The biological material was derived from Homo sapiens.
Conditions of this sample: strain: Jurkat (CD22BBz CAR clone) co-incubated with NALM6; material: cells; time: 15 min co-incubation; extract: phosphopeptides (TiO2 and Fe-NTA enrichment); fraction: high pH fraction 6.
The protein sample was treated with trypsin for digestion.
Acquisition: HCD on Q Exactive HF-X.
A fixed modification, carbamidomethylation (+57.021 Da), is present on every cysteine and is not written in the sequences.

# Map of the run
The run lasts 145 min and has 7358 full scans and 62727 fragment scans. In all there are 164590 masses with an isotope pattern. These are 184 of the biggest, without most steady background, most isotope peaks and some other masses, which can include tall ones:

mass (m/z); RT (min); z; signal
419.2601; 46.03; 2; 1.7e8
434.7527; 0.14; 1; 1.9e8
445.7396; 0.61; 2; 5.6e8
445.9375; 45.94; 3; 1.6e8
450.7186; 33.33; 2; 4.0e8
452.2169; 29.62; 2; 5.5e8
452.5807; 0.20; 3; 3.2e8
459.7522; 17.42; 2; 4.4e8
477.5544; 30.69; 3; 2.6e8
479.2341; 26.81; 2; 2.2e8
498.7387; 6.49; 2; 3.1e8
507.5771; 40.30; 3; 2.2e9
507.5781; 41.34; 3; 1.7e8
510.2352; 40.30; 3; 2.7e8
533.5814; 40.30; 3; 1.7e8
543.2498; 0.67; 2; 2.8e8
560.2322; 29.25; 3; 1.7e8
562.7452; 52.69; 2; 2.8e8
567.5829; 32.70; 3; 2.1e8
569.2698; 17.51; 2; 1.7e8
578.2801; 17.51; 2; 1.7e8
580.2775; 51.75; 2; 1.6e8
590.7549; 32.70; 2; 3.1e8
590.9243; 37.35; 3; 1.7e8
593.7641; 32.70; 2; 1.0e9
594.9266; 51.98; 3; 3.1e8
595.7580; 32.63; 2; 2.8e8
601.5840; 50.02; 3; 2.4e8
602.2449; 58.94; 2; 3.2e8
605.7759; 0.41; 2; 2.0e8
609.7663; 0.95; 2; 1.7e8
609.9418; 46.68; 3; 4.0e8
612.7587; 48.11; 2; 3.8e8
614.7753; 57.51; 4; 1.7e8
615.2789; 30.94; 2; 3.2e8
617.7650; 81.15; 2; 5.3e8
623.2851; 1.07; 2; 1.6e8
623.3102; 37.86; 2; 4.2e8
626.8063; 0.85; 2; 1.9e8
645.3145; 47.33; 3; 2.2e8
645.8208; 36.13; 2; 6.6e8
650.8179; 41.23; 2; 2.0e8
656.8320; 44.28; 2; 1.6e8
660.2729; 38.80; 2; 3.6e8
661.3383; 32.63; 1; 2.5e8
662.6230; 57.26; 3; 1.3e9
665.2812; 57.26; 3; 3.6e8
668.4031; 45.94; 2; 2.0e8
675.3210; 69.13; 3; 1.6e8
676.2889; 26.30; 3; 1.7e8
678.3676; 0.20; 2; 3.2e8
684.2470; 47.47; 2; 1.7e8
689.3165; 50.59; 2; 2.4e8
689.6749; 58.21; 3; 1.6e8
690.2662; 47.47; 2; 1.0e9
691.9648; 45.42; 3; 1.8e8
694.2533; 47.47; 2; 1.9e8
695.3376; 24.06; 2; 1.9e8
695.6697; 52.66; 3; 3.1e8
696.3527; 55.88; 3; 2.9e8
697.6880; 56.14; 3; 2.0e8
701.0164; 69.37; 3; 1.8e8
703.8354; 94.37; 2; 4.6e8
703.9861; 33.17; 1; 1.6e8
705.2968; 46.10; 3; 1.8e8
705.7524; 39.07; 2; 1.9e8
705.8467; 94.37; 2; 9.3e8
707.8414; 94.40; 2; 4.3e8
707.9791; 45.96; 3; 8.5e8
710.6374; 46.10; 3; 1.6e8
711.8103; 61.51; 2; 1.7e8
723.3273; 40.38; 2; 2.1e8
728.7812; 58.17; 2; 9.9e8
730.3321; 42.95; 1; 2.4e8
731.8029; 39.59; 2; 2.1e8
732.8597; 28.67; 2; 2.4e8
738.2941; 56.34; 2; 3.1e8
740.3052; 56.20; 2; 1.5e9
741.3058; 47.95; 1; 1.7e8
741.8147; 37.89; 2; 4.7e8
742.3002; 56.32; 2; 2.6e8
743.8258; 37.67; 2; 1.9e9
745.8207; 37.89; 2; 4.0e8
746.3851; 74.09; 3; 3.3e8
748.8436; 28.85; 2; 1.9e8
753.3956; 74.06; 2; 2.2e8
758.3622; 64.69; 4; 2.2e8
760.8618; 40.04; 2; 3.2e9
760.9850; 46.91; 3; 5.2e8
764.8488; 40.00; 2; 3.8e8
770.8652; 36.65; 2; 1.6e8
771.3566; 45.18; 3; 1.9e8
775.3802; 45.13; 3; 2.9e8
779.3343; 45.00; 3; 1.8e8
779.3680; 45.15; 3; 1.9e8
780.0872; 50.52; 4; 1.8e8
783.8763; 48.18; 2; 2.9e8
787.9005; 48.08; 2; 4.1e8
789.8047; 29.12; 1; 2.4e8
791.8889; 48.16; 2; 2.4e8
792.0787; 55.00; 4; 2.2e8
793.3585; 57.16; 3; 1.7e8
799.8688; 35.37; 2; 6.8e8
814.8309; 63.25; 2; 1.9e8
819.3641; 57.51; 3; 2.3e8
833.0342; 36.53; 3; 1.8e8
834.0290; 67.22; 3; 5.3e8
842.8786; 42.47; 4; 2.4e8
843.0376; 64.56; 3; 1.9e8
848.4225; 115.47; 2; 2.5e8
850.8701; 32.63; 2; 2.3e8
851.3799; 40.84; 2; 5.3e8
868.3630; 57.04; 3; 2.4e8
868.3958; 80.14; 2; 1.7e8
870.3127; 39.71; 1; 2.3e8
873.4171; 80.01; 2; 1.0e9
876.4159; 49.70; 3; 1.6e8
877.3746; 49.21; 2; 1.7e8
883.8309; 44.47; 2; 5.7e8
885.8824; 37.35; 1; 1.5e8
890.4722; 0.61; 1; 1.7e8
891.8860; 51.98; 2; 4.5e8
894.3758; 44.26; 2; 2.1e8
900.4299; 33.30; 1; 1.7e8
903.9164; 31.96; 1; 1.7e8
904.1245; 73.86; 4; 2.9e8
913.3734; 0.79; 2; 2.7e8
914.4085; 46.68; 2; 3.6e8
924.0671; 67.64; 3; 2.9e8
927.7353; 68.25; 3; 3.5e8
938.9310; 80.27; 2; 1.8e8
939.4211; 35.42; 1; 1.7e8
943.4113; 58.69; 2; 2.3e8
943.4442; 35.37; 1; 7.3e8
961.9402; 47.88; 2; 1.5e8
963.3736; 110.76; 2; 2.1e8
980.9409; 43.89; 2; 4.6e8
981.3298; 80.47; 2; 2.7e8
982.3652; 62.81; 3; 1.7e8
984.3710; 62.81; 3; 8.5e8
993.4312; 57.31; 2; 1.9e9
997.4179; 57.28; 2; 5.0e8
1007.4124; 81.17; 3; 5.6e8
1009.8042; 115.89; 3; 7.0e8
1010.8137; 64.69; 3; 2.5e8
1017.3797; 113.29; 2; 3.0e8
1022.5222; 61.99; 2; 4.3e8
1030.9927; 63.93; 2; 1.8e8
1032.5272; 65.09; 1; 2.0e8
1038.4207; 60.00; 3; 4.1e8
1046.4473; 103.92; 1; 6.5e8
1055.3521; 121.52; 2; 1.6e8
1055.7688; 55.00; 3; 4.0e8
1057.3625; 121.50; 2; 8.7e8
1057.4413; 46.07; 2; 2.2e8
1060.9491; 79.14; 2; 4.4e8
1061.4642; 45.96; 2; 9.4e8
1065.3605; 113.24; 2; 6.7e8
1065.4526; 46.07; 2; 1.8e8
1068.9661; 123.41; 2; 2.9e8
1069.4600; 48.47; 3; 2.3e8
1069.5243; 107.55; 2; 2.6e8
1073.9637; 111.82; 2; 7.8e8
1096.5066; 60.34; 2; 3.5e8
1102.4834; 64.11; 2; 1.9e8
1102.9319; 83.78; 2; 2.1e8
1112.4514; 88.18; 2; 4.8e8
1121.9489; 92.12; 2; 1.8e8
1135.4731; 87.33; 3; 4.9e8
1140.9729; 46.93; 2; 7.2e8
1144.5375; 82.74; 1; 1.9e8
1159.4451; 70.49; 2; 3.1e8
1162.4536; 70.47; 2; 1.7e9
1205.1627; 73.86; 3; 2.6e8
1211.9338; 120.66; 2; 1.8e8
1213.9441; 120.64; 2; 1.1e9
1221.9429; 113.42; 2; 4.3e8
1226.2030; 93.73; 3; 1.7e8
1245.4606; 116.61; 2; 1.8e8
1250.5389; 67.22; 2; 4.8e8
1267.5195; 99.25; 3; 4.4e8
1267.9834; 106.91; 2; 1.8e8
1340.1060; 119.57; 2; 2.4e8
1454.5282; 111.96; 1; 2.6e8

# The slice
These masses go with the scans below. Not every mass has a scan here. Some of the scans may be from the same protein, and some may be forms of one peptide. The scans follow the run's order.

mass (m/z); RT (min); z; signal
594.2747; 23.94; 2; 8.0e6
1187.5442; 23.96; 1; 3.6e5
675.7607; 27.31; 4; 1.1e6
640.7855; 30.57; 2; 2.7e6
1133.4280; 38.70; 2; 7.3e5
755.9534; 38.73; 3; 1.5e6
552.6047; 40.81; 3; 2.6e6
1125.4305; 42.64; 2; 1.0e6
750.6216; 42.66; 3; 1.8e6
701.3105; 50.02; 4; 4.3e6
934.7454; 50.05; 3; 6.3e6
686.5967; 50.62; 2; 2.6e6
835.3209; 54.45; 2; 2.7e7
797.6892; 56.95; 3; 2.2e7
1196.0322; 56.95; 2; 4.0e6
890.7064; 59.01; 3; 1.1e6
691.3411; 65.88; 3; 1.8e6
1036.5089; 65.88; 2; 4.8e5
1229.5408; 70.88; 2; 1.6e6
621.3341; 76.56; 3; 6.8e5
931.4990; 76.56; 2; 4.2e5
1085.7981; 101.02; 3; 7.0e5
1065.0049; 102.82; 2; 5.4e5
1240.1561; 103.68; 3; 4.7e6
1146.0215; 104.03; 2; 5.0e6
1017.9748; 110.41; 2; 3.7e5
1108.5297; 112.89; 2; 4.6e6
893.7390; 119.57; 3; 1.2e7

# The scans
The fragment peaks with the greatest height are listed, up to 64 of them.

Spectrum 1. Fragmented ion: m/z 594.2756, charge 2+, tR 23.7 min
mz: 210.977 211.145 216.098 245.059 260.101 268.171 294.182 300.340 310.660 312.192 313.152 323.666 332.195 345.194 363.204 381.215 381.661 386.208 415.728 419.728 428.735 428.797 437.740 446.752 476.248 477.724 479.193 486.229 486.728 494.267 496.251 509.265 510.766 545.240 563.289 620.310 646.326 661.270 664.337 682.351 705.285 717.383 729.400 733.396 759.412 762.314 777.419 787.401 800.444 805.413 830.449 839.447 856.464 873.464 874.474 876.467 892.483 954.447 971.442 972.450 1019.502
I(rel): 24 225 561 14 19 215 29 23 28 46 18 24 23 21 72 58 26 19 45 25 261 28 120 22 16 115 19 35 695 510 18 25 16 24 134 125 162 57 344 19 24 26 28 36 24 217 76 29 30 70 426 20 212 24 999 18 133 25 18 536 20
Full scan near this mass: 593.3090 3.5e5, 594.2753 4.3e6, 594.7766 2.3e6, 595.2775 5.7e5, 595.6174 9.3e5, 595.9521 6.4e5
Peptide call: SQPLTS[Phospho]PESR[Label:13C(6)] 0.99
Protein: Utrophin (UTRN, P46939)
Fragment assignments:
211.145  int PL
216.098  b2
268.171  y2
294.182  int PLT-H2O
312.192  int PLT
313.152  b3
381.661  y6++
437.740  y8-H3PO4++
477.724  y8-H2O++
479.193  int PLTS[Phospho]
486.728  y8++
494.267  y4
563.289  y5-H3PO4
661.270  y5
664.337  y6-H3PO4
705.285  int PLTS[Phospho]PE
762.314  y6
777.419  y7-H3PO4
874.474  y8-H3PO4
954.447  y8-H2O
972.450  y8

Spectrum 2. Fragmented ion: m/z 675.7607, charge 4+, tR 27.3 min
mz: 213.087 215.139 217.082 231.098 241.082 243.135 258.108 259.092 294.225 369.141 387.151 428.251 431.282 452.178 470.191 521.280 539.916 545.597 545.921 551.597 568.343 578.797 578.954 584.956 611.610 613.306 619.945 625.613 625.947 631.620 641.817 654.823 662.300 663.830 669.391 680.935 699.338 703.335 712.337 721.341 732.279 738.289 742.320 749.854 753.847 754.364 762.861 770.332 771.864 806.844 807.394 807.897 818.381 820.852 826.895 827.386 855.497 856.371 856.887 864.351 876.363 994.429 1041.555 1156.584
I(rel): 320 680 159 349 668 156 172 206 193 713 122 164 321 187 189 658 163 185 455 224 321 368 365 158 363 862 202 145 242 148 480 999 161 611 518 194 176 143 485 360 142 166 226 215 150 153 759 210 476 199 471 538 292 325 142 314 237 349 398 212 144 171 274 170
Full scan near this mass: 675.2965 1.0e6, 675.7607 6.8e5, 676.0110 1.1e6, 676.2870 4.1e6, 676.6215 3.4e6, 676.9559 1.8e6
Peptide call: ELFGDDS[Phospho]EDEGASHHSGSDNHSER[Label:13C(6)] 0.60; alternatively other 0.40
Protein: RNA polymerase-associated protein LEO1 (LEO1, Q8WVC0), if the peptide is right
Fragment assignments:
215.139  a2
243.135  b2
742.320  y14++
806.844  y15++
864.351  y16++
994.429  y9

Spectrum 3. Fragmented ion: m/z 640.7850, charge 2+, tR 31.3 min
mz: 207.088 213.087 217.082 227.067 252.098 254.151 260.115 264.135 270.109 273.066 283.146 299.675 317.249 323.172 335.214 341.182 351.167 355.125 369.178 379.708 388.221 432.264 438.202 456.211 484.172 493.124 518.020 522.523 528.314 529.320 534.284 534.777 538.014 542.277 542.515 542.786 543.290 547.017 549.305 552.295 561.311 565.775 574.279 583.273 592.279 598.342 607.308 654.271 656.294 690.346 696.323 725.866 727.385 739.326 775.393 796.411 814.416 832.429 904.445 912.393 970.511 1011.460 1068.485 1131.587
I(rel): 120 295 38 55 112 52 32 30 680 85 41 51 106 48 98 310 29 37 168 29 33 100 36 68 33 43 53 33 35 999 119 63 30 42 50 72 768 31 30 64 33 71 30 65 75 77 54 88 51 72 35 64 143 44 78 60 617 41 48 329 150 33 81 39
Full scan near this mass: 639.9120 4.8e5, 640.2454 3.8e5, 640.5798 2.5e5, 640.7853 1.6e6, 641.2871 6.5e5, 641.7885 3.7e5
Peptide call: DPGVSES[Phospho]PPPGR[Label:13C(6)] 0.99
Protein: Pro-interleukin-16 (IL16, Q14005)
Fragment assignments:
213.087  b2
217.082  int SE
252.098  b3-H2O
254.151  int PGV
270.109  b3
299.675  y6-H3PO4++
335.214  y3
341.182  a4
351.167  b4-H2O
369.178  b4
432.264  y4
438.202  b5-H2O
456.211  b5
529.320  y5
534.284  y11-H3PO4++
583.273  y11++
598.342  y6-H3PO4
654.271  b7-H3PO4
696.323  y6
727.385  y7-H3PO4
814.416  y8-H3PO4
912.393  y8
970.511  y10-H3PO4
1011.460  y9
1068.485  y10

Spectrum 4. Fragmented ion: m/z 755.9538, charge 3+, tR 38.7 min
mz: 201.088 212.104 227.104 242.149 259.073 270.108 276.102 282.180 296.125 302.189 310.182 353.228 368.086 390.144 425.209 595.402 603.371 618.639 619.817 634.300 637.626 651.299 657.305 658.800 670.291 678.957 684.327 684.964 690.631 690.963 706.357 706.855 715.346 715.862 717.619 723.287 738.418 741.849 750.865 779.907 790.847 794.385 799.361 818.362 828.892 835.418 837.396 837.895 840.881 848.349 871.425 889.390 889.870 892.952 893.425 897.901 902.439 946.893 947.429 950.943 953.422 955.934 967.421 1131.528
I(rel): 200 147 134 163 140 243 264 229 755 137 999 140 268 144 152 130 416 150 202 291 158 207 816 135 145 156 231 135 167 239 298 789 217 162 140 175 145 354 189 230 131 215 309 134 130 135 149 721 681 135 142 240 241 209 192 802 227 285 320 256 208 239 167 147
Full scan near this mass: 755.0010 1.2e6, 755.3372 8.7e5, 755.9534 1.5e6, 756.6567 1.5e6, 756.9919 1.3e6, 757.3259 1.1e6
Peptide call: M[Oxidation]QNT[Phospho]DDEER[Label:13C(6)]PQLS[Phospho]DDER[Label:13C(6)] 0.99
Protein: RNA polymerase-associated protein LEO1 (LEO1, Q8WVC0)
Fragment assignments:
212.104  b2-CH4SO
259.073  b2-NH3
276.102  b2
310.182  y2
390.144  b3
425.209  y3
619.817  y10-H3PO4++
684.327  y11-H3PO4++
723.287  parent-H3PO4+++
741.849  y12-H3PO4++
799.361  y13-H3PO4++
848.349  y13++
889.870  y14-H3PO4++
946.893  y15-H3PO4++

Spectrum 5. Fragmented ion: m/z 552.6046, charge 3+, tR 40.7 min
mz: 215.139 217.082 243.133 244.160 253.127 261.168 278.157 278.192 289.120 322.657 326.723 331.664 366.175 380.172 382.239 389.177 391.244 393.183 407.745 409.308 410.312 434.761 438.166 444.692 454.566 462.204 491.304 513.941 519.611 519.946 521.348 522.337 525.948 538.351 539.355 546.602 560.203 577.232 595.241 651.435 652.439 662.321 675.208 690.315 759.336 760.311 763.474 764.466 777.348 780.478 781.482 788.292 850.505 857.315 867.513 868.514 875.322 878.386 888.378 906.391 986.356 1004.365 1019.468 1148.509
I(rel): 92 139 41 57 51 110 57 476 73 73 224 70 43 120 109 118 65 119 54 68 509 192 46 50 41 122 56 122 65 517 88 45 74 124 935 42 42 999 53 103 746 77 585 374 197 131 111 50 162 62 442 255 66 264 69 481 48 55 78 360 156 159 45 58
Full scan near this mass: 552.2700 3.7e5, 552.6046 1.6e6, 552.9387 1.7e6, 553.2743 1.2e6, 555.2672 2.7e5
Peptide call: no peptide assigned

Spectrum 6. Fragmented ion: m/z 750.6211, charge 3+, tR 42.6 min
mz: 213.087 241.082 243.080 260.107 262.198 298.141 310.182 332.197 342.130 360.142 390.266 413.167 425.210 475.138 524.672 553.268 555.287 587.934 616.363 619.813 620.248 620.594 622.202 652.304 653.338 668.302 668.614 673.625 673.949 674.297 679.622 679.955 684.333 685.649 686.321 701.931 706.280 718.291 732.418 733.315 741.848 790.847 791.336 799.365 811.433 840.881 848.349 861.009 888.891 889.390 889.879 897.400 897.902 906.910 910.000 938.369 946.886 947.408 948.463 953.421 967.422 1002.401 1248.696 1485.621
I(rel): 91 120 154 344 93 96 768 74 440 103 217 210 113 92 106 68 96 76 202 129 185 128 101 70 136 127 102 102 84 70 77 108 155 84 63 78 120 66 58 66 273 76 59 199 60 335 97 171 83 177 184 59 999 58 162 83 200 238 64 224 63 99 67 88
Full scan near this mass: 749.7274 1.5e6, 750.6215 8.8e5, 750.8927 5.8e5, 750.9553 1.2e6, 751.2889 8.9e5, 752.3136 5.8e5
Against scan 4, the neutral mass is about 16.00 Da lighter. Shared peaks include that scan's y2, y3 and y13++. Shifted by that mass: that scan's b2 to 260.107.
Peptide call: MQNT[Phospho]DDEER[Label:13C(6)]PQLS[Phospho]DDER[Label:13C(6)] 0.99
Protein: RNA polymerase-associated protein LEO1 (LEO1, Q8WVC0)
Fragment assignments:
243.080  b2-NH3
260.107  b2
310.182  y2
425.210  y3
555.287  y9-H3PO4++
619.813  y10-H3PO4++
684.333  y11-H3PO4++
741.848  y12-H3PO4++
799.365  y13-H3PO4++
848.349  y13++
946.886  y15-H3PO4++

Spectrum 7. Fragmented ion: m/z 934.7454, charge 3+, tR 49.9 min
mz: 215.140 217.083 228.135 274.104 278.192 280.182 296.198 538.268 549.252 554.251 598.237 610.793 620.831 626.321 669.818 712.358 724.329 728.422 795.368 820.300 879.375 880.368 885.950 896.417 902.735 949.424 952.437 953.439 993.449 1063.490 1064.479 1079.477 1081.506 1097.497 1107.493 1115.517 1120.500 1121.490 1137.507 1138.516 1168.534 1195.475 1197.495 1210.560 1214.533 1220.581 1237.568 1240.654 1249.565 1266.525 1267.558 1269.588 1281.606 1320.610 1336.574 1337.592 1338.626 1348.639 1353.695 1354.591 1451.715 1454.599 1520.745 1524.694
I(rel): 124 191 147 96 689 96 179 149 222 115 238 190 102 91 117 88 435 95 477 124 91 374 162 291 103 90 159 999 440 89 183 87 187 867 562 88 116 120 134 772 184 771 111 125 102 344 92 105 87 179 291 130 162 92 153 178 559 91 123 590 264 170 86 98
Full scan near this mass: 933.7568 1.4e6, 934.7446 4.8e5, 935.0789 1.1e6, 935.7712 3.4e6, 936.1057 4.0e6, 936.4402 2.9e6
Peptide call: K[Label:2H(4)]ECEEEAINIQSTAPEEEHES[Phospho]PR[Label:13C(6)] 0.90
Protein: Utrophin (UTRN, P46939)
Fragment assignments:
228.135  int IN
278.192  y2
549.252  y9-H3PO4++
554.251  b9++
598.237  y9++
610.793  b10++
795.368  b14-H2O++
880.368  b7
993.449  b8
1097.497  y9-H3PO4
1107.493  b9
1168.534  y10-H3PO4
1195.475  y9
1220.581  b10
1269.588  y11-H3PO4
1348.639  b11
1454.599  y12

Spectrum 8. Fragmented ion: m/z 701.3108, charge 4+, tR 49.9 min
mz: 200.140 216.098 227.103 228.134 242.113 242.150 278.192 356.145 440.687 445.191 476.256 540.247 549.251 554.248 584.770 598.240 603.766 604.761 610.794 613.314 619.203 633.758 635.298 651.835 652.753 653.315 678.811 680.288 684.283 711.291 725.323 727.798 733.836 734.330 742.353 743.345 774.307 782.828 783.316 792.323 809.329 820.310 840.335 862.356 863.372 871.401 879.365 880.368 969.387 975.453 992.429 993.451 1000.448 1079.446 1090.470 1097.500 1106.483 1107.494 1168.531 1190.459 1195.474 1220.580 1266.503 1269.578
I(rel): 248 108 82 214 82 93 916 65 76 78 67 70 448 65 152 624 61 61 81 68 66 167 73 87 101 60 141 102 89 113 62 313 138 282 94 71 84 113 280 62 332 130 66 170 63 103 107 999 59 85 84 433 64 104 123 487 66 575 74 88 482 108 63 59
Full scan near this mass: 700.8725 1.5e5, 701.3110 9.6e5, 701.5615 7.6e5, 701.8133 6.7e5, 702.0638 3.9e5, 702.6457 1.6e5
The same neutral mass as scan 7, in a different charge state and at about the same time. Shared peaks include that scan's b8, b9, b9++, b10, b10++, y2, y9 and y9++.
Peptide call: K[Label:2H(4)]ECEEEAINIQSTAPEEEHES[Phospho]PR[Label:13C(6)] 0.99
Protein: Utrophin (UTRN, P46939)
Fragment assignments:
200.140  int IN-CO
216.098  int QS
227.103  int PE
228.134  int IN
242.150  int IQ
278.192  y2
356.145  int PEE
440.687  b7++
445.191  y3
476.256  y4-H3PO4
549.251  y9-H3PO4++
554.248  b9++
584.770  y10-H3PO4++
598.240  y9++
610.794  b10++
613.314  y5-H3PO4
633.758  y10++
635.298  y11-H3PO4++
678.811  y12-H3PO4++
680.288  b5
684.283  y11++
711.291  y5
727.798  y12++
742.353  y6-H3PO4
782.828  y13-H2O++
783.316  y13-NH3++
809.329  b6
840.335  y6
862.356  b7-H2O
871.401  y7-H3PO4
880.368  b7
969.387  y7
993.451  b8
1000.448  y8-H3PO4
1090.470  b9-NH3
1097.500  y9-H3PO4
1106.483  b19-NH3++
1107.494  b9
1168.531  y10-H3PO4
1195.474  y9
1220.580  b10
1266.503  y10
1269.578  y11-H3PO4

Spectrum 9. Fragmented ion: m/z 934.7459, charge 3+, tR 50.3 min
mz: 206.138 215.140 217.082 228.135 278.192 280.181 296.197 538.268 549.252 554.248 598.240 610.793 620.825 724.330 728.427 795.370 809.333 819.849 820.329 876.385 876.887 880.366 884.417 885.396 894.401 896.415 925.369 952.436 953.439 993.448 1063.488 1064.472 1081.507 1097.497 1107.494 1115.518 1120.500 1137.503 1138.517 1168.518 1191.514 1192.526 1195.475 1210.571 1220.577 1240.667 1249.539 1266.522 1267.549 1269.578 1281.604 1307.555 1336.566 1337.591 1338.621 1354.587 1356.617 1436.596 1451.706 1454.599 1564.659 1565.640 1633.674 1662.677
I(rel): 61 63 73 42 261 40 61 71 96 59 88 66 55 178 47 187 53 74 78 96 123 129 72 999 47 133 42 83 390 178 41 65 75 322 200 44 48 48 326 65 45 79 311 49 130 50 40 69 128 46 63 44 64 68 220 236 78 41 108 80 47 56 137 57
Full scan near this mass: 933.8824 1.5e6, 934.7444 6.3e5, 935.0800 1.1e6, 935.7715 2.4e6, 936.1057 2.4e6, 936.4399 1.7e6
Same precursor as scan 7 and at about the same time. The peaks in common include that scan's b9, b9++, b10, b10++, y2, y9, y9++ and y12.
Peptide call: K[Label:2H(4)]ECEEEAINIQSTAPEEEHES[Phospho]PR[Label:13C(6)] 0.90
Protein: Utrophin (UTRN, P46939)
Fragment assignments:
278.192  y2
549.252  y9-H3PO4++
554.248  b9++
598.240  y9++
610.793  b10++
795.370  b14-H2O++
809.333  b6
880.366  b7
993.448  b8
1097.497  y9-H3PO4
1107.494  b9
1195.475  y9
1220.577  b10
1266.522  y10
1269.578  y11-H3PO4
1356.617  y12-H3PO4
1454.599  y12

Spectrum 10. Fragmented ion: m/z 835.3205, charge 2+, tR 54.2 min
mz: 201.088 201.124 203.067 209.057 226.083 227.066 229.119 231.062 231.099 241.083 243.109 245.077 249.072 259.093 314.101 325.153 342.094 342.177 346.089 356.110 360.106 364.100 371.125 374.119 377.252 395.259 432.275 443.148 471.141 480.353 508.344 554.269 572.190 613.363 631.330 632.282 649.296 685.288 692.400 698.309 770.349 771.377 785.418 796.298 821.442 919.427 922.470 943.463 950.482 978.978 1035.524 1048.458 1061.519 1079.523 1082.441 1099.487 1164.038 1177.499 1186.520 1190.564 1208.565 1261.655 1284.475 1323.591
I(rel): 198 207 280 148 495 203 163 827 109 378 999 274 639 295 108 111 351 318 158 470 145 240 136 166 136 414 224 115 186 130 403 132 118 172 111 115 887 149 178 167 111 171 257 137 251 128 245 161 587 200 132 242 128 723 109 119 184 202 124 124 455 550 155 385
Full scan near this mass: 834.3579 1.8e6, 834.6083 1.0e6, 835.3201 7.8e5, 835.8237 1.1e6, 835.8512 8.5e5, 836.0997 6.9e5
Peptide call: K[Label:2H(4)]YVIS[Phospho]DEEEEDDD 0.99
Protein: RNA polymerase-associated protein LEO1 (LEO1, Q8WVC0)
Fragment assignments:
231.062  y2-H2O
249.072  y2
342.094  int EDD-H2O
346.089  y3-H2O
356.110  int DEE-H2O
360.106  int EDD
364.100  y3
374.119  int DEE
377.252  b3-H2O
395.259  b3
508.344  b4
692.400  b6-H3PO4
821.442  b7-H3PO4
950.482  b8-H3PO4
1048.458  b8
1079.523  b9-H3PO4
1177.499  b9
1208.565  b10-H3PO4
1323.591  b11-H3PO4

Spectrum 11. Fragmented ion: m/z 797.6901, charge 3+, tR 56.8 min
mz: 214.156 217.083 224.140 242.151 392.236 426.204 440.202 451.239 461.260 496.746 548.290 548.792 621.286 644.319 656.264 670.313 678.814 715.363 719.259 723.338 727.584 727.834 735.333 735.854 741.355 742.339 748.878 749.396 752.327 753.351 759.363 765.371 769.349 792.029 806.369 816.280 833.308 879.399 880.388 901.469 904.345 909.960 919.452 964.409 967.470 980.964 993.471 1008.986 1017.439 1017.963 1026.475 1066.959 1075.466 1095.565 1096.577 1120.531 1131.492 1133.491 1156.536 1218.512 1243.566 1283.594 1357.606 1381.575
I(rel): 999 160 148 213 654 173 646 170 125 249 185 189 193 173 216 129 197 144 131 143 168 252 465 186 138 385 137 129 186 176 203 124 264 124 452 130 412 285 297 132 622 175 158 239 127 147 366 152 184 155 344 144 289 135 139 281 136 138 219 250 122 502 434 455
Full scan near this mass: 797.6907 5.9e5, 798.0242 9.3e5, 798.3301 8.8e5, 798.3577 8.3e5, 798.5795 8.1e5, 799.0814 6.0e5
Peptide call: QISESTNHIYSNLANCS[Phospho]PNR[Label:13C(6)] 0.99
Protein: Mast/stem cell growth factor receptor Kit (KIT, P10721)
Fragment assignments:
214.156  a2
217.083  int SE
224.140  b2-H2O
242.151  b2
392.236  y3
440.202  b8-H2O++
461.260  y4-H3PO4
496.746  b9-H2O++
621.286  y5-H3PO4
678.814  b12-H2O++
719.259  y5
735.333  y6-H3PO4
735.854  b13-NH3++
742.339  b7-H2O
792.029  parent-NH3+++
806.369  y7-H3PO4
816.280  y6-NH3
833.308  y6
879.399  b8-H2O
880.388  b8-NH3
904.345  y7
919.452  y8-H3PO4
993.471  b9-NH3
1017.439  y8
1026.475  y18-H3PO4++
1066.959  y18-NH3++
1075.466  y18++
1120.531  y10-H3PO4
1131.492  y9
1156.536  b10-NH3
1218.512  y10
1243.566  b11-NH3
1283.594  y11-H3PO4
1357.606  b12-NH3
1381.575  y11

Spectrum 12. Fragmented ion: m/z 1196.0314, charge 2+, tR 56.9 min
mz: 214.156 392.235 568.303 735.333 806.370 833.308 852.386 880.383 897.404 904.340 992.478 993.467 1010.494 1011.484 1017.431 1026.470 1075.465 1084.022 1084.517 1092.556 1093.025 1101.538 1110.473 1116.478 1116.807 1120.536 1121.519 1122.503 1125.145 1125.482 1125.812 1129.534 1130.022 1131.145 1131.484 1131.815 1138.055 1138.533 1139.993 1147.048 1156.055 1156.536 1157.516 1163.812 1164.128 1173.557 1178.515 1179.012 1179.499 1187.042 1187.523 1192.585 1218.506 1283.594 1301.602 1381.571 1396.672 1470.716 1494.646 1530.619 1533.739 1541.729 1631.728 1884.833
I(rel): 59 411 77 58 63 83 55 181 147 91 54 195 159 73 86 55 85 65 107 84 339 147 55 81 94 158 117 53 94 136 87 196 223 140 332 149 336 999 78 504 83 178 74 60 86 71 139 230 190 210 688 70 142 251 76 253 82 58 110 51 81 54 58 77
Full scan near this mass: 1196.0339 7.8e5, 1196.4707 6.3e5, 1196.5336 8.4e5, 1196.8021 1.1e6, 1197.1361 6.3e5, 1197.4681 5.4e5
The same neutral mass as scan 11, at another charge and at about the same time. Recurring here: that scan's y3, y6, y7, y8, y9, y10, y11 and y18++.
Peptide call: QISESTNHIYSNLANCS[Phospho]PNR[Label:13C(6)] 0.99
Protein: Mast/stem cell growth factor receptor Kit (KIT, P10721)
Fragment assignments:
214.156  a2
392.235  y3
735.333  y6-H3PO4
806.370  y7-H3PO4
833.308  y6
880.383  b8-NH3
897.404  b8
904.340  y7
992.478  b9-H2O
993.467  b9-NH3
1010.494  b9
1017.431  y8
1026.470  y18-H3PO4++
1075.465  y18++
1120.536  y10-H3PO4
1131.484  y9
1147.048  parent-H3PO4++
1156.536  b10-NH3
1173.557  b10
1187.042  parent-H2O++
1187.523  parent-NH3++
1218.506  y10
1283.594  y11-H3PO4
1381.571  y11
1396.672  y12-H3PO4
1494.646  y12
1533.739  y13-H3PO4
1541.729  b14-NH3
1631.728  y13

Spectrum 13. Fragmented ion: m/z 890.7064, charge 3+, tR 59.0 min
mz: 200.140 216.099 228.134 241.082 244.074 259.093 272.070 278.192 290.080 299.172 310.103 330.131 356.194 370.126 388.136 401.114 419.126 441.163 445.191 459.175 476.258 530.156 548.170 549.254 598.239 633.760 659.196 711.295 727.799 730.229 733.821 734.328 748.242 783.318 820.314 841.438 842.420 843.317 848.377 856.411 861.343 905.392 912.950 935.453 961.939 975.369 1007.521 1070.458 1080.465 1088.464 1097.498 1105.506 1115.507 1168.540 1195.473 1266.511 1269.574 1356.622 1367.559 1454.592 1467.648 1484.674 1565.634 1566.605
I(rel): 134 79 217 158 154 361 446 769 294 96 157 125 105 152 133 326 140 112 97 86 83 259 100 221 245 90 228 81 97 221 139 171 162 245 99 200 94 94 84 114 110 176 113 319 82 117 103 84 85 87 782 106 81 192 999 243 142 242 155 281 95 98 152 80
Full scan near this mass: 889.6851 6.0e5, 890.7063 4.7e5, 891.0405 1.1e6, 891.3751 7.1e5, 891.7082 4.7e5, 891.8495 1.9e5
Compared with scan 8, the neutral mass is about 132.12 Da lighter. Recurring here: that scan's y2, y3, y5, y9, y9++, y10, y10++ and y12++. Shifted by that mass: that scan's b5 to 548.170 (b4 here), b7 to 748.242 (b6 here), b8 to 861.343 (b7 here), b9 to 975.369 (b8 here), b10 to 1088.464 (b9 here).
Peptide call: ECEEEAINIQSTAPEEEHES[Phospho]PR[Label:13C(6)] 0.99
Protein: Utrophin (UTRN, P46939)
Fragment assignments:
200.140  int IN-CO
216.099  int QS
228.134  int IN
241.082  int EE-H2O
259.093  int EE
272.070  b2-H2O
278.192  y2
290.080  b2
299.172  int AIN
330.131  int EEA
356.194  int NIQ
370.126  int EEE-H2O
388.136  int EEE
401.114  b3-H2O
419.126  b3
445.191  y3
459.175  int EEEA
476.258  y4-H3PO4
530.156  b4-H2O
548.170  b4
549.254  y9-H3PO4++
598.239  y9++
633.760  y10++
659.196  b5-H2O
711.295  y5
727.799  y12++
730.229  b6-H2O
748.242  b6
783.318  y13-NH3++
843.317  b7-H2O
848.377  y14++
856.411  y15-H3PO4++
861.343  b7
905.392  y15++
912.950  y16-H3PO4++
961.939  y16++
975.369  b8
1070.458  b9-H2O
1088.464  b9
1097.498  y9-H3PO4
1168.540  y10-H3PO4
1195.473  y9
1266.511  y10
1269.574  y11-H3PO4
1356.622  y12-H3PO4
1367.559  y11
1454.592  y12
1484.674  y13-H3PO4
1565.634  y13-NH3

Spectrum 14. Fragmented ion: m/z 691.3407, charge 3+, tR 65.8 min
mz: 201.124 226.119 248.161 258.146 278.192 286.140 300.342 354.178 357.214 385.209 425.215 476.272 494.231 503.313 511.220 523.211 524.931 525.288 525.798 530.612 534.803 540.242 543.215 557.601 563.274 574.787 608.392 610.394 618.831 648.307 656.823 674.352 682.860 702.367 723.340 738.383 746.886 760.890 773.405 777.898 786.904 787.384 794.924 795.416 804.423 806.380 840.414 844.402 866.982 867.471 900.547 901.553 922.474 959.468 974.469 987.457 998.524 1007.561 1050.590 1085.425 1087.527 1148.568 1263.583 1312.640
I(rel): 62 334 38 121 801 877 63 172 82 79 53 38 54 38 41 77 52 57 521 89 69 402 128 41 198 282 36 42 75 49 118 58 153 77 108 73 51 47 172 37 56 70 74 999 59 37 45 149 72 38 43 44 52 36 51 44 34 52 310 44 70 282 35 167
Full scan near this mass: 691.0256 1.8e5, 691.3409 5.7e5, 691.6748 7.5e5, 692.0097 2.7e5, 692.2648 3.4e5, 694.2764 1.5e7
Peptide call: ADVVPQQADPEFPR[Label:13C(6)]AS[Phospho]PR[Label:13C(6)] 0.99
Protein: Calmodulin-regulated spectrin-associated protein 1 (CAMSAP1, Q5T5Y3)
Fragment assignments:
226.119  int PQ
258.146  a3
278.192  y2
286.140  b3
354.178  int PQQ
357.214  a4
385.209  b4
425.215  int PQQA
525.798  y9-H3PO4++
540.242  int PQQAD
574.787  y9++
618.831  y11-H3PO4++
682.860  y12-H3PO4++
723.340  y12-NH3++
738.383  b7
746.886  y13-H3PO4++
795.416  y14-H3PO4++
844.402  y14++
922.474  y7
1050.590  y9-H3PO4
1148.568  y9

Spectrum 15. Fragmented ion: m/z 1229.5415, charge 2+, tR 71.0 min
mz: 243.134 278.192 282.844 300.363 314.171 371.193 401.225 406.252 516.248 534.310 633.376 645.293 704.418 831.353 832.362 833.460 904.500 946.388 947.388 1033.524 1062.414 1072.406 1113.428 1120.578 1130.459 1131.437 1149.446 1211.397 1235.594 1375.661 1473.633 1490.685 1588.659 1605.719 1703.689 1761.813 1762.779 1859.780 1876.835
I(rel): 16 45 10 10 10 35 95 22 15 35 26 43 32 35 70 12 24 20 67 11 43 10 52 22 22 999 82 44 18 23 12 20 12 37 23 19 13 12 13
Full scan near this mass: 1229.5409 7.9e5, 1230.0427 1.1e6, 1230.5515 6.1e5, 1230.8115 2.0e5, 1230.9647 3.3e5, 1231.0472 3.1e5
Peptide call: IEQLDGVDDGT[Phospho]DSEAEAVQQPR[Label:13C(6)] 0.98
Protein: Histone-lysine N-methyltransferase 2B (KMT2B, Q9UMN6)
Fragment assignments:
243.134  b2
278.192  y2
371.193  b3
406.252  y3
534.310  y4
633.376  y5
704.418  y6
833.460  y7
904.500  y8
1120.578  y10
1235.594  y11
1375.661  y13-H3PO4
1473.633  y13
1490.685  y14-H3PO4
1588.659  y14
1605.719  y15-H3PO4
1703.689  y15
1761.813  y17-H3PO4
1859.780  y17
1876.835  y18-H3PO4

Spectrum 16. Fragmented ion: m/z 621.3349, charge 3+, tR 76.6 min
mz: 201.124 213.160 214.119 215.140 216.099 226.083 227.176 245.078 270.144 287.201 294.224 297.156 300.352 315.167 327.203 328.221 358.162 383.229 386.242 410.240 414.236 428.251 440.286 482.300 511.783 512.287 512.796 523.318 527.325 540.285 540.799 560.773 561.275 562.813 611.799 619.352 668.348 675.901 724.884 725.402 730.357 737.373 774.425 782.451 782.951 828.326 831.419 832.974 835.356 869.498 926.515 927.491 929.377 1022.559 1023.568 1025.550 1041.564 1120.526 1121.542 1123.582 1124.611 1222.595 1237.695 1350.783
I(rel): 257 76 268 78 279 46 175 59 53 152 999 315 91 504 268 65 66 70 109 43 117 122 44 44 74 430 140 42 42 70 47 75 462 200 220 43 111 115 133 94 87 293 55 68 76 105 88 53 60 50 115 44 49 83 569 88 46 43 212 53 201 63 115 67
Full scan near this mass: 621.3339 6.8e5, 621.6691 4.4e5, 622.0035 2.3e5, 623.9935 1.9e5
Peptide call: VTNVLITPGK[Label:2H(4)]S[Phospho]QMDLR[Label:13C(6)] 0.99
Protein: Proline-rich protein 11 (PRR11, Q96HE9)
Fragment assignments:
201.124  b2
213.160  int VL
214.119  int NV
215.140  int IT
216.099  int TN
227.176  int LI
287.201  int PGK[Label:2H(4)]
294.224  y2
297.156  b3-H2O
315.167  b3
327.203  int NVL
328.221  int LIT
386.242  a4
414.236  b4
428.251  int TNVL
440.286  int NVLI
512.287  y9-H3PO4++
527.325  b5
540.285  y4
561.275  y9++
562.813  y10-H3PO4++
611.799  y10++
619.352  y11-H3PO4++
668.348  y5
675.901  y12-H3PO4++
724.884  y12++
737.373  y6-H3PO4
774.425  y13++
782.451  y14-H3PO4++
782.951  y14-H3PO4++ iso1
832.974  y15-H3PO4++
835.356  y6
869.498  y7-H3PO4
926.515  y8-H3PO4
1023.568  y9-H3PO4
1121.542  y9
1124.611  y10-H3PO4
1222.595  y10
1237.695  y11-H3PO4
1350.783  y12-H3PO4

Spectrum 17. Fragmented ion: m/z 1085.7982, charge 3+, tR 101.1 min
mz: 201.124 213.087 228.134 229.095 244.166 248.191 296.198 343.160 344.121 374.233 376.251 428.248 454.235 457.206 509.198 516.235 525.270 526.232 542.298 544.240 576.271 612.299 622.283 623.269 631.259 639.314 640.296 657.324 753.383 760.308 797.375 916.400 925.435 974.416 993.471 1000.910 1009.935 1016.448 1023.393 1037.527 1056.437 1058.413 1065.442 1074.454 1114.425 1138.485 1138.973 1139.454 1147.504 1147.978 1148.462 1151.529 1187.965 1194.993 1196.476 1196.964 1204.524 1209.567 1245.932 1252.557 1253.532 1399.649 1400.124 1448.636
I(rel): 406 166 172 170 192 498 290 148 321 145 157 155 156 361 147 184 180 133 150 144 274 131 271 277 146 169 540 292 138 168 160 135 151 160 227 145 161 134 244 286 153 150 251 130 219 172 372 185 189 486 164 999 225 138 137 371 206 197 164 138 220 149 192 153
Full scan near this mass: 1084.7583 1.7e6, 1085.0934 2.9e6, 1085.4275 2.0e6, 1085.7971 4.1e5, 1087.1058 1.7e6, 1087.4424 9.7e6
Peptide call: DPFPDVVHLEEQDS[Phospho]GGSNTPEQDDLSEGR[Label:13C(6)] 0.35; alternatively DPFPDVVHLEEQDSGGS[Phospho]NTPEQDDLSEGR[Label:13C(6)] 0.25; alternatively DPFPDVVHLEEQDSGGSNT[Phospho]PEQDDLSEGR[Label:13C(6)] 0.15; alternatively other 0.25
The site of the modification is ambiguous.
Protein: Microtubule-associated serine/threonine-protein kinase 1 (MAST1, Q9Y2H9), if the peptide is right
Fragment assignments for the first candidate:
213.087  b2
454.235  y4
457.206  b4
576.271  y10++
797.375  y7
925.435  y8
1151.529  y10
1252.557  y11
1399.649  y26-H3PO4++
1448.636  y26++

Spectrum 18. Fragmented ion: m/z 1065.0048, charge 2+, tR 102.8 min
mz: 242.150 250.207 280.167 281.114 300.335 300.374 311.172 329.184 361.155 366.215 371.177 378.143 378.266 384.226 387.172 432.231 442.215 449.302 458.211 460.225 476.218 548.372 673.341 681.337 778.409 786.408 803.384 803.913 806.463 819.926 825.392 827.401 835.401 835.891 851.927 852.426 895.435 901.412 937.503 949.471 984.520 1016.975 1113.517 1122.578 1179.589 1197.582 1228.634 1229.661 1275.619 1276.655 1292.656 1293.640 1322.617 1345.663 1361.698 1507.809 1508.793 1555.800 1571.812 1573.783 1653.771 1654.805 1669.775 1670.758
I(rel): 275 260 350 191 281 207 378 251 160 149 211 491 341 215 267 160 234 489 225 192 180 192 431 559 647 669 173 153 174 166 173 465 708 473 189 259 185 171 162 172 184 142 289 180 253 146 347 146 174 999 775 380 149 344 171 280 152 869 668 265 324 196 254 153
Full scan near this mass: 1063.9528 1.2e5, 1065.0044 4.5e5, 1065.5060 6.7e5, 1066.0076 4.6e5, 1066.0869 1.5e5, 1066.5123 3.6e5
Peptide call: VAASM[Oxidation]PLS[Phospho]PGGQMEEVAGAVK[Label:2H(4)] 0.99
Protein: Histone-lysine N-methyltransferase 2B (KMT2B, Q9UMN6)
Fragment assignments:
242.150  b3
250.207  y2
311.172  b4-H2O
329.184  b4
378.143  int PLS[Phospho]
378.266  y4
449.302  y5
458.211  b5-H2O
476.218  b5
548.372  y6
673.341  y14-H3PO4++
778.409  y16-H3PO4++
806.463  y8
827.401  y16++
851.927  y17-H3PO4++
852.426  b9-H3PO4
895.435  y18-H3PO4++
937.503  y9
1122.578  y11
1179.589  y12
1276.655  y13
1345.663  y14-H3PO4
1555.800  y16-H3PO4
1653.771  y16

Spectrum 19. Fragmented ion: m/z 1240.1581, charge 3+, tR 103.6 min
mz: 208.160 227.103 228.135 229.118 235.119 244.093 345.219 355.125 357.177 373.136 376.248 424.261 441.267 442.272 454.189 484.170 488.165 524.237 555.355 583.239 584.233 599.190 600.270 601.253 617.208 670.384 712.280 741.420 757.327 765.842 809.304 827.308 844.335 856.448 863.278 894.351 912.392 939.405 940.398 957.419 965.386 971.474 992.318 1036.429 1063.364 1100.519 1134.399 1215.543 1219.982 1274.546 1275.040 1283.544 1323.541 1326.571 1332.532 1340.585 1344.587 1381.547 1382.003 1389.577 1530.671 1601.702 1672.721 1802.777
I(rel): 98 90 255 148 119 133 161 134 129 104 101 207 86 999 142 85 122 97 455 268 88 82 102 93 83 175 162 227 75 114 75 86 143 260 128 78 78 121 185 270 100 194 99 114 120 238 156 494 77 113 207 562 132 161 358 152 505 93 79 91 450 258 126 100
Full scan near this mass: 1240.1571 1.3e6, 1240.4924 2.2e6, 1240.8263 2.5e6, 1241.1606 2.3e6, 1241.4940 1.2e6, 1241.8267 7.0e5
Peptide call: GAVENEEDLPELS[Phospho]DS[Phospho]GDEAAWEDEDDADLPHGK[Label:2H(4)] 0.99
Protein: Protein arginine N-methyltransferase 3 (PRMT3, O60678)
Fragment assignments:
208.160  y2
227.103  int PE
228.135  b3
229.118  int VE
235.119  int PH
244.093  int EN
345.219  y3
355.125  int ENE-H2O
357.177  b4
373.136  int ENE
424.261  y4-H2O
442.272  y4
454.189  b5-NH3
488.165  int NEED
555.355  y5
583.239  b6-NH3
670.384  y6
712.280  b7-NH3
741.420  y7
757.327  y13-NH3++
765.842  y13++
827.308  b8-NH3
844.335  b8
856.448  y8
939.405  b9-H2O
940.398  b9-NH3
957.419  b9
971.474  y9
1100.519  y10
1215.543  y11
1326.571  y12-H2O
1332.532  y24-H3PO4++
1344.587  y12
1530.671  y13
1601.702  y14

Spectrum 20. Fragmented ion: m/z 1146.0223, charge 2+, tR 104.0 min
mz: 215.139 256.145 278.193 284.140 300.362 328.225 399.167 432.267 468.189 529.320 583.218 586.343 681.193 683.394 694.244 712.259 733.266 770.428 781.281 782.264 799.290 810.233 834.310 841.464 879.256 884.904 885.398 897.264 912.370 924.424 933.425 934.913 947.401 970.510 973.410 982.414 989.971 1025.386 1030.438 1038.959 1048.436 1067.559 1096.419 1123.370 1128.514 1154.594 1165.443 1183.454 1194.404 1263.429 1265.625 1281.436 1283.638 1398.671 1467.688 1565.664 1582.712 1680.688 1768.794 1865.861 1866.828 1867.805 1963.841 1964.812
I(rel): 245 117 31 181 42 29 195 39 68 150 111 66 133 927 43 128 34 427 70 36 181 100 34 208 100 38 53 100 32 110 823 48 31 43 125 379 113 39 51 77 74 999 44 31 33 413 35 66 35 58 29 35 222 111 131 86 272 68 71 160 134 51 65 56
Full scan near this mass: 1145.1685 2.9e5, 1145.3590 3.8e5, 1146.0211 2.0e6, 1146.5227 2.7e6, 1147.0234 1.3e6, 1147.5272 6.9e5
Peptide call: TLLPWDS[Phospho]DESPEASPGPPGPR[Label:13C(6)] 0.99
Protein: Histone-lysine N-methyltransferase 2B (KMT2B, Q9UMN6)
Fragment assignments:
215.139  b2
256.145  int PW-CO
278.193  y2
284.140  int PW
328.225  b3
399.167  int PWD
432.267  y4
529.320  y5
586.343  y6
681.193  int PWDS[Phospho]D
683.394  y7
770.428  y8
810.233  int PWDS[Phospho]DE
841.464  y9
884.904  y17-H3PO4++
885.398  y17-H3PO4++ iso1
933.425  y18-H3PO4++
970.510  y10
973.410  y18-H2O++
982.414  y18++
989.971  y19-H3PO4++
1030.438  y19-NH3++
1038.959  y19++
1067.559  y11
1154.594  y12
1265.625  y13-H2O
1283.638  y13
1398.671  y14
1467.688  y15-H3PO4
1565.664  y15
1582.712  y16-H3PO4
1680.688  y16
1768.794  y17-H3PO4
1865.861  y18-H3PO4
1963.841  y18

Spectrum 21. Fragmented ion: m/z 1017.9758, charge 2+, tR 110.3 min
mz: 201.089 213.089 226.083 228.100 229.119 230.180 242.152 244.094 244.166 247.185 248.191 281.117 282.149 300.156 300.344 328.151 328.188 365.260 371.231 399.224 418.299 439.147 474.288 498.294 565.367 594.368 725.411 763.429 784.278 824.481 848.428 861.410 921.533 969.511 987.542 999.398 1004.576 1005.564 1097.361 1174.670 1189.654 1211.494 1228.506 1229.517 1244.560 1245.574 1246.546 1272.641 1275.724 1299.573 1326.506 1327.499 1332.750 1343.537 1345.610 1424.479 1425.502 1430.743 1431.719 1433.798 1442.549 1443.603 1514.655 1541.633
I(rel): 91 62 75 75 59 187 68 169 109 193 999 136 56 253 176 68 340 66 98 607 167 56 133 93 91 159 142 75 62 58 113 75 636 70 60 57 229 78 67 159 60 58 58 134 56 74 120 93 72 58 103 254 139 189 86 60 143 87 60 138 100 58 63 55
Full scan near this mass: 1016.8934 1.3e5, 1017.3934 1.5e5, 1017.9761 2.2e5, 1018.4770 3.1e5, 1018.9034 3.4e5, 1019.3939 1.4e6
Peptide call: ENMETGTGLT[Phospho]PVMTQALR[Label:13C(6)] 0.99
Protein: Proline-rich protein 11 (PRR11, Q96HE9)
Fragment assignments:
226.083  b2-H2O
244.094  b2
365.260  y3
594.368  y5
725.411  y6
824.481  y7
921.533  y8
1004.576  y9-H3PO4
1174.670  y11-H3PO4
1272.641  y11
1275.724  y12-H3PO4
1332.750  y13-H3PO4
1430.743  y13
1433.798  y14-H3PO4

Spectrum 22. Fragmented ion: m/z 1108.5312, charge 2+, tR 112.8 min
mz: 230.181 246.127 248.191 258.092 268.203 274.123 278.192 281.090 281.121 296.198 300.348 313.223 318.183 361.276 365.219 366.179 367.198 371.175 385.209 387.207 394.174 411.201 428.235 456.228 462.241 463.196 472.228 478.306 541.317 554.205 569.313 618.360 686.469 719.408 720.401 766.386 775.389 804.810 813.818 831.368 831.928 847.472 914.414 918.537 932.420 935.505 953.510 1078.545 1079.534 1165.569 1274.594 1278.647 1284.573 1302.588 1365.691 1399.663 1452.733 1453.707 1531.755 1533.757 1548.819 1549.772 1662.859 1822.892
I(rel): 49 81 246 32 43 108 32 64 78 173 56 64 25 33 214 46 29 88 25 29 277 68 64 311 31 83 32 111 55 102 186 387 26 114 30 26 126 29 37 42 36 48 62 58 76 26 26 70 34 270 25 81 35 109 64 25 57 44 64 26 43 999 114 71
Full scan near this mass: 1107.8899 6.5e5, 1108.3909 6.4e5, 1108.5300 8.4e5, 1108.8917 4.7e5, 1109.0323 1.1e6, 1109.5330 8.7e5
Peptide call: S[Phospho]LLCLPSSISCAQTPCIPK[Label:2H(4)] 0.99
Protein: Pro-interleukin-16 (IL16, Q14005)
Fragment assignments:
230.181  y2-H2O
246.127  int LC-CO
248.191  y2
258.092  int PC
274.123  int LC
281.090  b2
296.198  b3-H3PO4
361.276  y3
366.179  a3
371.175  int CLP
385.209  int LPSS
387.207  int LLC
394.174  b3
456.228  b4-H3PO4
554.205  b4
569.313  b5-H3PO4
618.360  y5
719.408  y6
766.386  y14-H2O++
775.389  y14++
831.928  y15++
847.472  y7
953.510  b9-H3PO4
1078.545  y9
1165.569  y10
1278.647  y11
1365.691  y12
1399.663  b13-H3PO4
1452.733  y13
1531.755  y14-H2O
1549.772  y14
1662.859  y15
1822.892  y16

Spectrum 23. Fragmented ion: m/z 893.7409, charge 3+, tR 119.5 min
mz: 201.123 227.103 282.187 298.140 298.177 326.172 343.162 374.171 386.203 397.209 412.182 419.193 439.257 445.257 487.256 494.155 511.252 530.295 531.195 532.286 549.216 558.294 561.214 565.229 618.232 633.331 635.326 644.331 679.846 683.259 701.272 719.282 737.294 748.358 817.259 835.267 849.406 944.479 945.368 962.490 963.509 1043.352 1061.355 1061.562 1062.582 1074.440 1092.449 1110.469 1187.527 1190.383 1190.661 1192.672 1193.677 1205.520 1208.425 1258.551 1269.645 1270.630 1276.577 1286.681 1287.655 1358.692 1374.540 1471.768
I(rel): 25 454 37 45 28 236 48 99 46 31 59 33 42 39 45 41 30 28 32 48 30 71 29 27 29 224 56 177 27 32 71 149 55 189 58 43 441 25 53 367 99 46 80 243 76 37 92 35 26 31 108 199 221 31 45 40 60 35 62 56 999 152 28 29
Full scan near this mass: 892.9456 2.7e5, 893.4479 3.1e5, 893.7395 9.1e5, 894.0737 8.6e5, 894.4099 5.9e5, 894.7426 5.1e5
Peptide call: TS[Phospho]TFCGTPEFLAPEVLTDTSYTR[Label:13C(6)] 0.40; alternatively TSTFCGT[Phospho]PEFLAPEVLTDTSYTR[Label:13C(6)] 0.25; alternatively TST[Phospho]FCGTPEFLAPEVLTDTSYTR[Label:13C(6)] 0.25; alternatively T[Phospho]STFCGTPEFLAPEVLTDTSYTR[Label:13C(6)] 0.10
The site of the modification is ambiguous.
Protein: Serine/threonine-protein kinase N1 (PKN1, Q16512)
Fragment assignments for the first candidate:
227.103  int PE
282.187  y2
298.140  int APE
326.172  int PEV
374.171  int PEF
397.209  int APEV
419.193  b4-H3PO4
439.257  int PEVL
445.257  y3
487.256  int PEFL
532.286  y4
558.294  int PEFLA
633.331  y5
635.326  y11-H2O++
644.331  y11++
679.846  y12++
737.294  b7-H3PO4
748.358  y6
817.259  b7-H2O
835.267  b7
849.406  y7
944.479  y8-H2O
962.490  y8
1043.352  b9-H2O
1061.355  b9
1061.562  y9
1110.469  b10-H3PO4
1208.425  b10
1269.645  y11-H2O
1270.630  y11-NH3
1287.655  y11
1358.692  y12
1374.540  b12-H2O
1471.768  y13

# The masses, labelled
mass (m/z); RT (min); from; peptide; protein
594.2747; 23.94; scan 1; SQPLTS[Phospho]PESR[Label:13C(6)]; UTRN
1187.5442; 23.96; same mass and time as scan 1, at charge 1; SQPLTS[Phospho]PESR[Label:13C(6)]; UTRN
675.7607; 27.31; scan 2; ELFGDDS[Phospho]EDEGASHHSGSDNHSER[Label:13C(6)] (uncertain); LEO1, if the peptide is right
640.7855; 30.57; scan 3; DPGVSES[Phospho]PPPGR[Label:13C(6)]; IL16
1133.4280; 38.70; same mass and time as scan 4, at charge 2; M[Oxidation]QNT[Phospho]DDEER[Label:13C(6)]PQLS[Phospho]DDER[Label:13C(6)]; LEO1
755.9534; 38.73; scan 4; M[Oxidation]QNT[Phospho]DDEER[Label:13C(6)]PQLS[Phospho]DDER[Label:13C(6)]; LEO1
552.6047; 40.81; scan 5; unknown; -
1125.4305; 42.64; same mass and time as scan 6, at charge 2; MQNT[Phospho]DDEER[Label:13C(6)]PQLS[Phospho]DDER[Label:13C(6)]; LEO1
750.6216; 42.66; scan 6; MQNT[Phospho]DDEER[Label:13C(6)]PQLS[Phospho]DDER[Label:13C(6)]; LEO1
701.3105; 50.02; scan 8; K[Label:2H(4)]ECEEEAINIQSTAPEEEHES[Phospho]PR[Label:13C(6)]; UTRN
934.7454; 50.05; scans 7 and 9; K[Label:2H(4)]ECEEEAINIQSTAPEEEHES[Phospho]PR[Label:13C(6)]; UTRN
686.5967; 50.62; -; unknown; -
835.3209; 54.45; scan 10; K[Label:2H(4)]YVIS[Phospho]DEEEEDDD; LEO1
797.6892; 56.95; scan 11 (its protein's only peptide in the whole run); QISESTNHIYSNLANCS[Phospho]PNR[Label:13C(6)]; KIT (rests on one peptide)
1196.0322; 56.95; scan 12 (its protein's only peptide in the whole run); QISESTNHIYSNLANCS[Phospho]PNR[Label:13C(6)]; KIT (rests on one peptide)
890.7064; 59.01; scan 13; ECEEEAINIQSTAPEEEHES[Phospho]PR[Label:13C(6)]; UTRN
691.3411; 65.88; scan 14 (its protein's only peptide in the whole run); ADVVPQQADPEFPR[Label:13C(6)]AS[Phospho]PR[Label:13C(6)]; CAMSAP1 (rests on one peptide)
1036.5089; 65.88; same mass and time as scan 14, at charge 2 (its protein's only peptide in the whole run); ADVVPQQADPEFPR[Label:13C(6)]AS[Phospho]PR[Label:13C(6)]; CAMSAP1 (rests on one peptide)
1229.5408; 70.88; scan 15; IEQLDGVDDGT[Phospho]DSEAEAVQQPR[Label:13C(6)]; KMT2B
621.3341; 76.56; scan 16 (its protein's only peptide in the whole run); VTNVLITPGK[Label:2H(4)]S[Phospho]QMDLR[Label:13C(6)]; PRR11 (rests on one peptide)
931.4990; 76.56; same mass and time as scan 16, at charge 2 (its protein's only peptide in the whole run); VTNVLITPGK[Label:2H(4)]S[Phospho]QMDLR[Label:13C(6)]; PRR11 (rests on one peptide)
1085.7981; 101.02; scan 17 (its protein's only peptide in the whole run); DPFPDVVHLEEQDS[Phospho]GGSNTPEQDDLSEGR[Label:13C(6)] (only a guess); MAST1, if the peptide is right (rests on one peptide)
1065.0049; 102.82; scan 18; VAASM[Oxidation]PLS[Phospho]PGGQMEEVAGAVK[Label:2H(4)]; KMT2B
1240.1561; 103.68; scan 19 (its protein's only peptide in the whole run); GAVENEEDLPELS[Phospho]DS[Phospho]GDEAAWEDEDDADLPHGK[Label:2H(4)]; PRMT3 (rests on one peptide)
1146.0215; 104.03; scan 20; TLLPWDS[Phospho]DESPEASPGPPGPR[Label:13C(6)]; KMT2B
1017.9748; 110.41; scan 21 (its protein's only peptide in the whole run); ENMETGTGLT[Phospho]PVMTQALR[Label:13C(6)]; PRR11 (rests on one peptide)
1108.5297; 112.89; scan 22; S[Phospho]LLCLPSSISCAQTPCIPK[Label:2H(4)]; IL16
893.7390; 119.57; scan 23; TS[Phospho]TFCGTPEFLAPEVLTDTSYTR[Label:13C(6)] (site uncertain); PKN1

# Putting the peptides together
- Scans 1, 7, 8, 9 and 13: 3 peptides of Utrophin (UTRN, P46939). These scans cover residues 275-297 and 1400-1409 of its 3433 residues.
- Scans 3 and 22: 2 peptides of Pro-interleukin-16 (IL16, Q14005). These scans cover residues 916-927 and 1001-1019 of its 1332 residues.
- Scans 4, 6 and 10: 2 peptides of RNA polymerase-associated protein LEO1 (LEO1, Q8WVC0). These scans cover residues 185-201 and 654-666 of its 666 residues. Scan 2 may belong here too.
- Scans 15, 18 and 20: 3 peptides of Histone-lysine N-methyltransferase 2B (KMT2B, Q9UMN6). These scans cover residues 814-834, 1026-1046 and 2058-2079 of its 2715 residues.
- Scans 16 and 21: 2 peptides of Proline-rich protein 11 (PRR11, Q96HE9). These scans cover residues 281-296 and 317-334 of its 360 residues.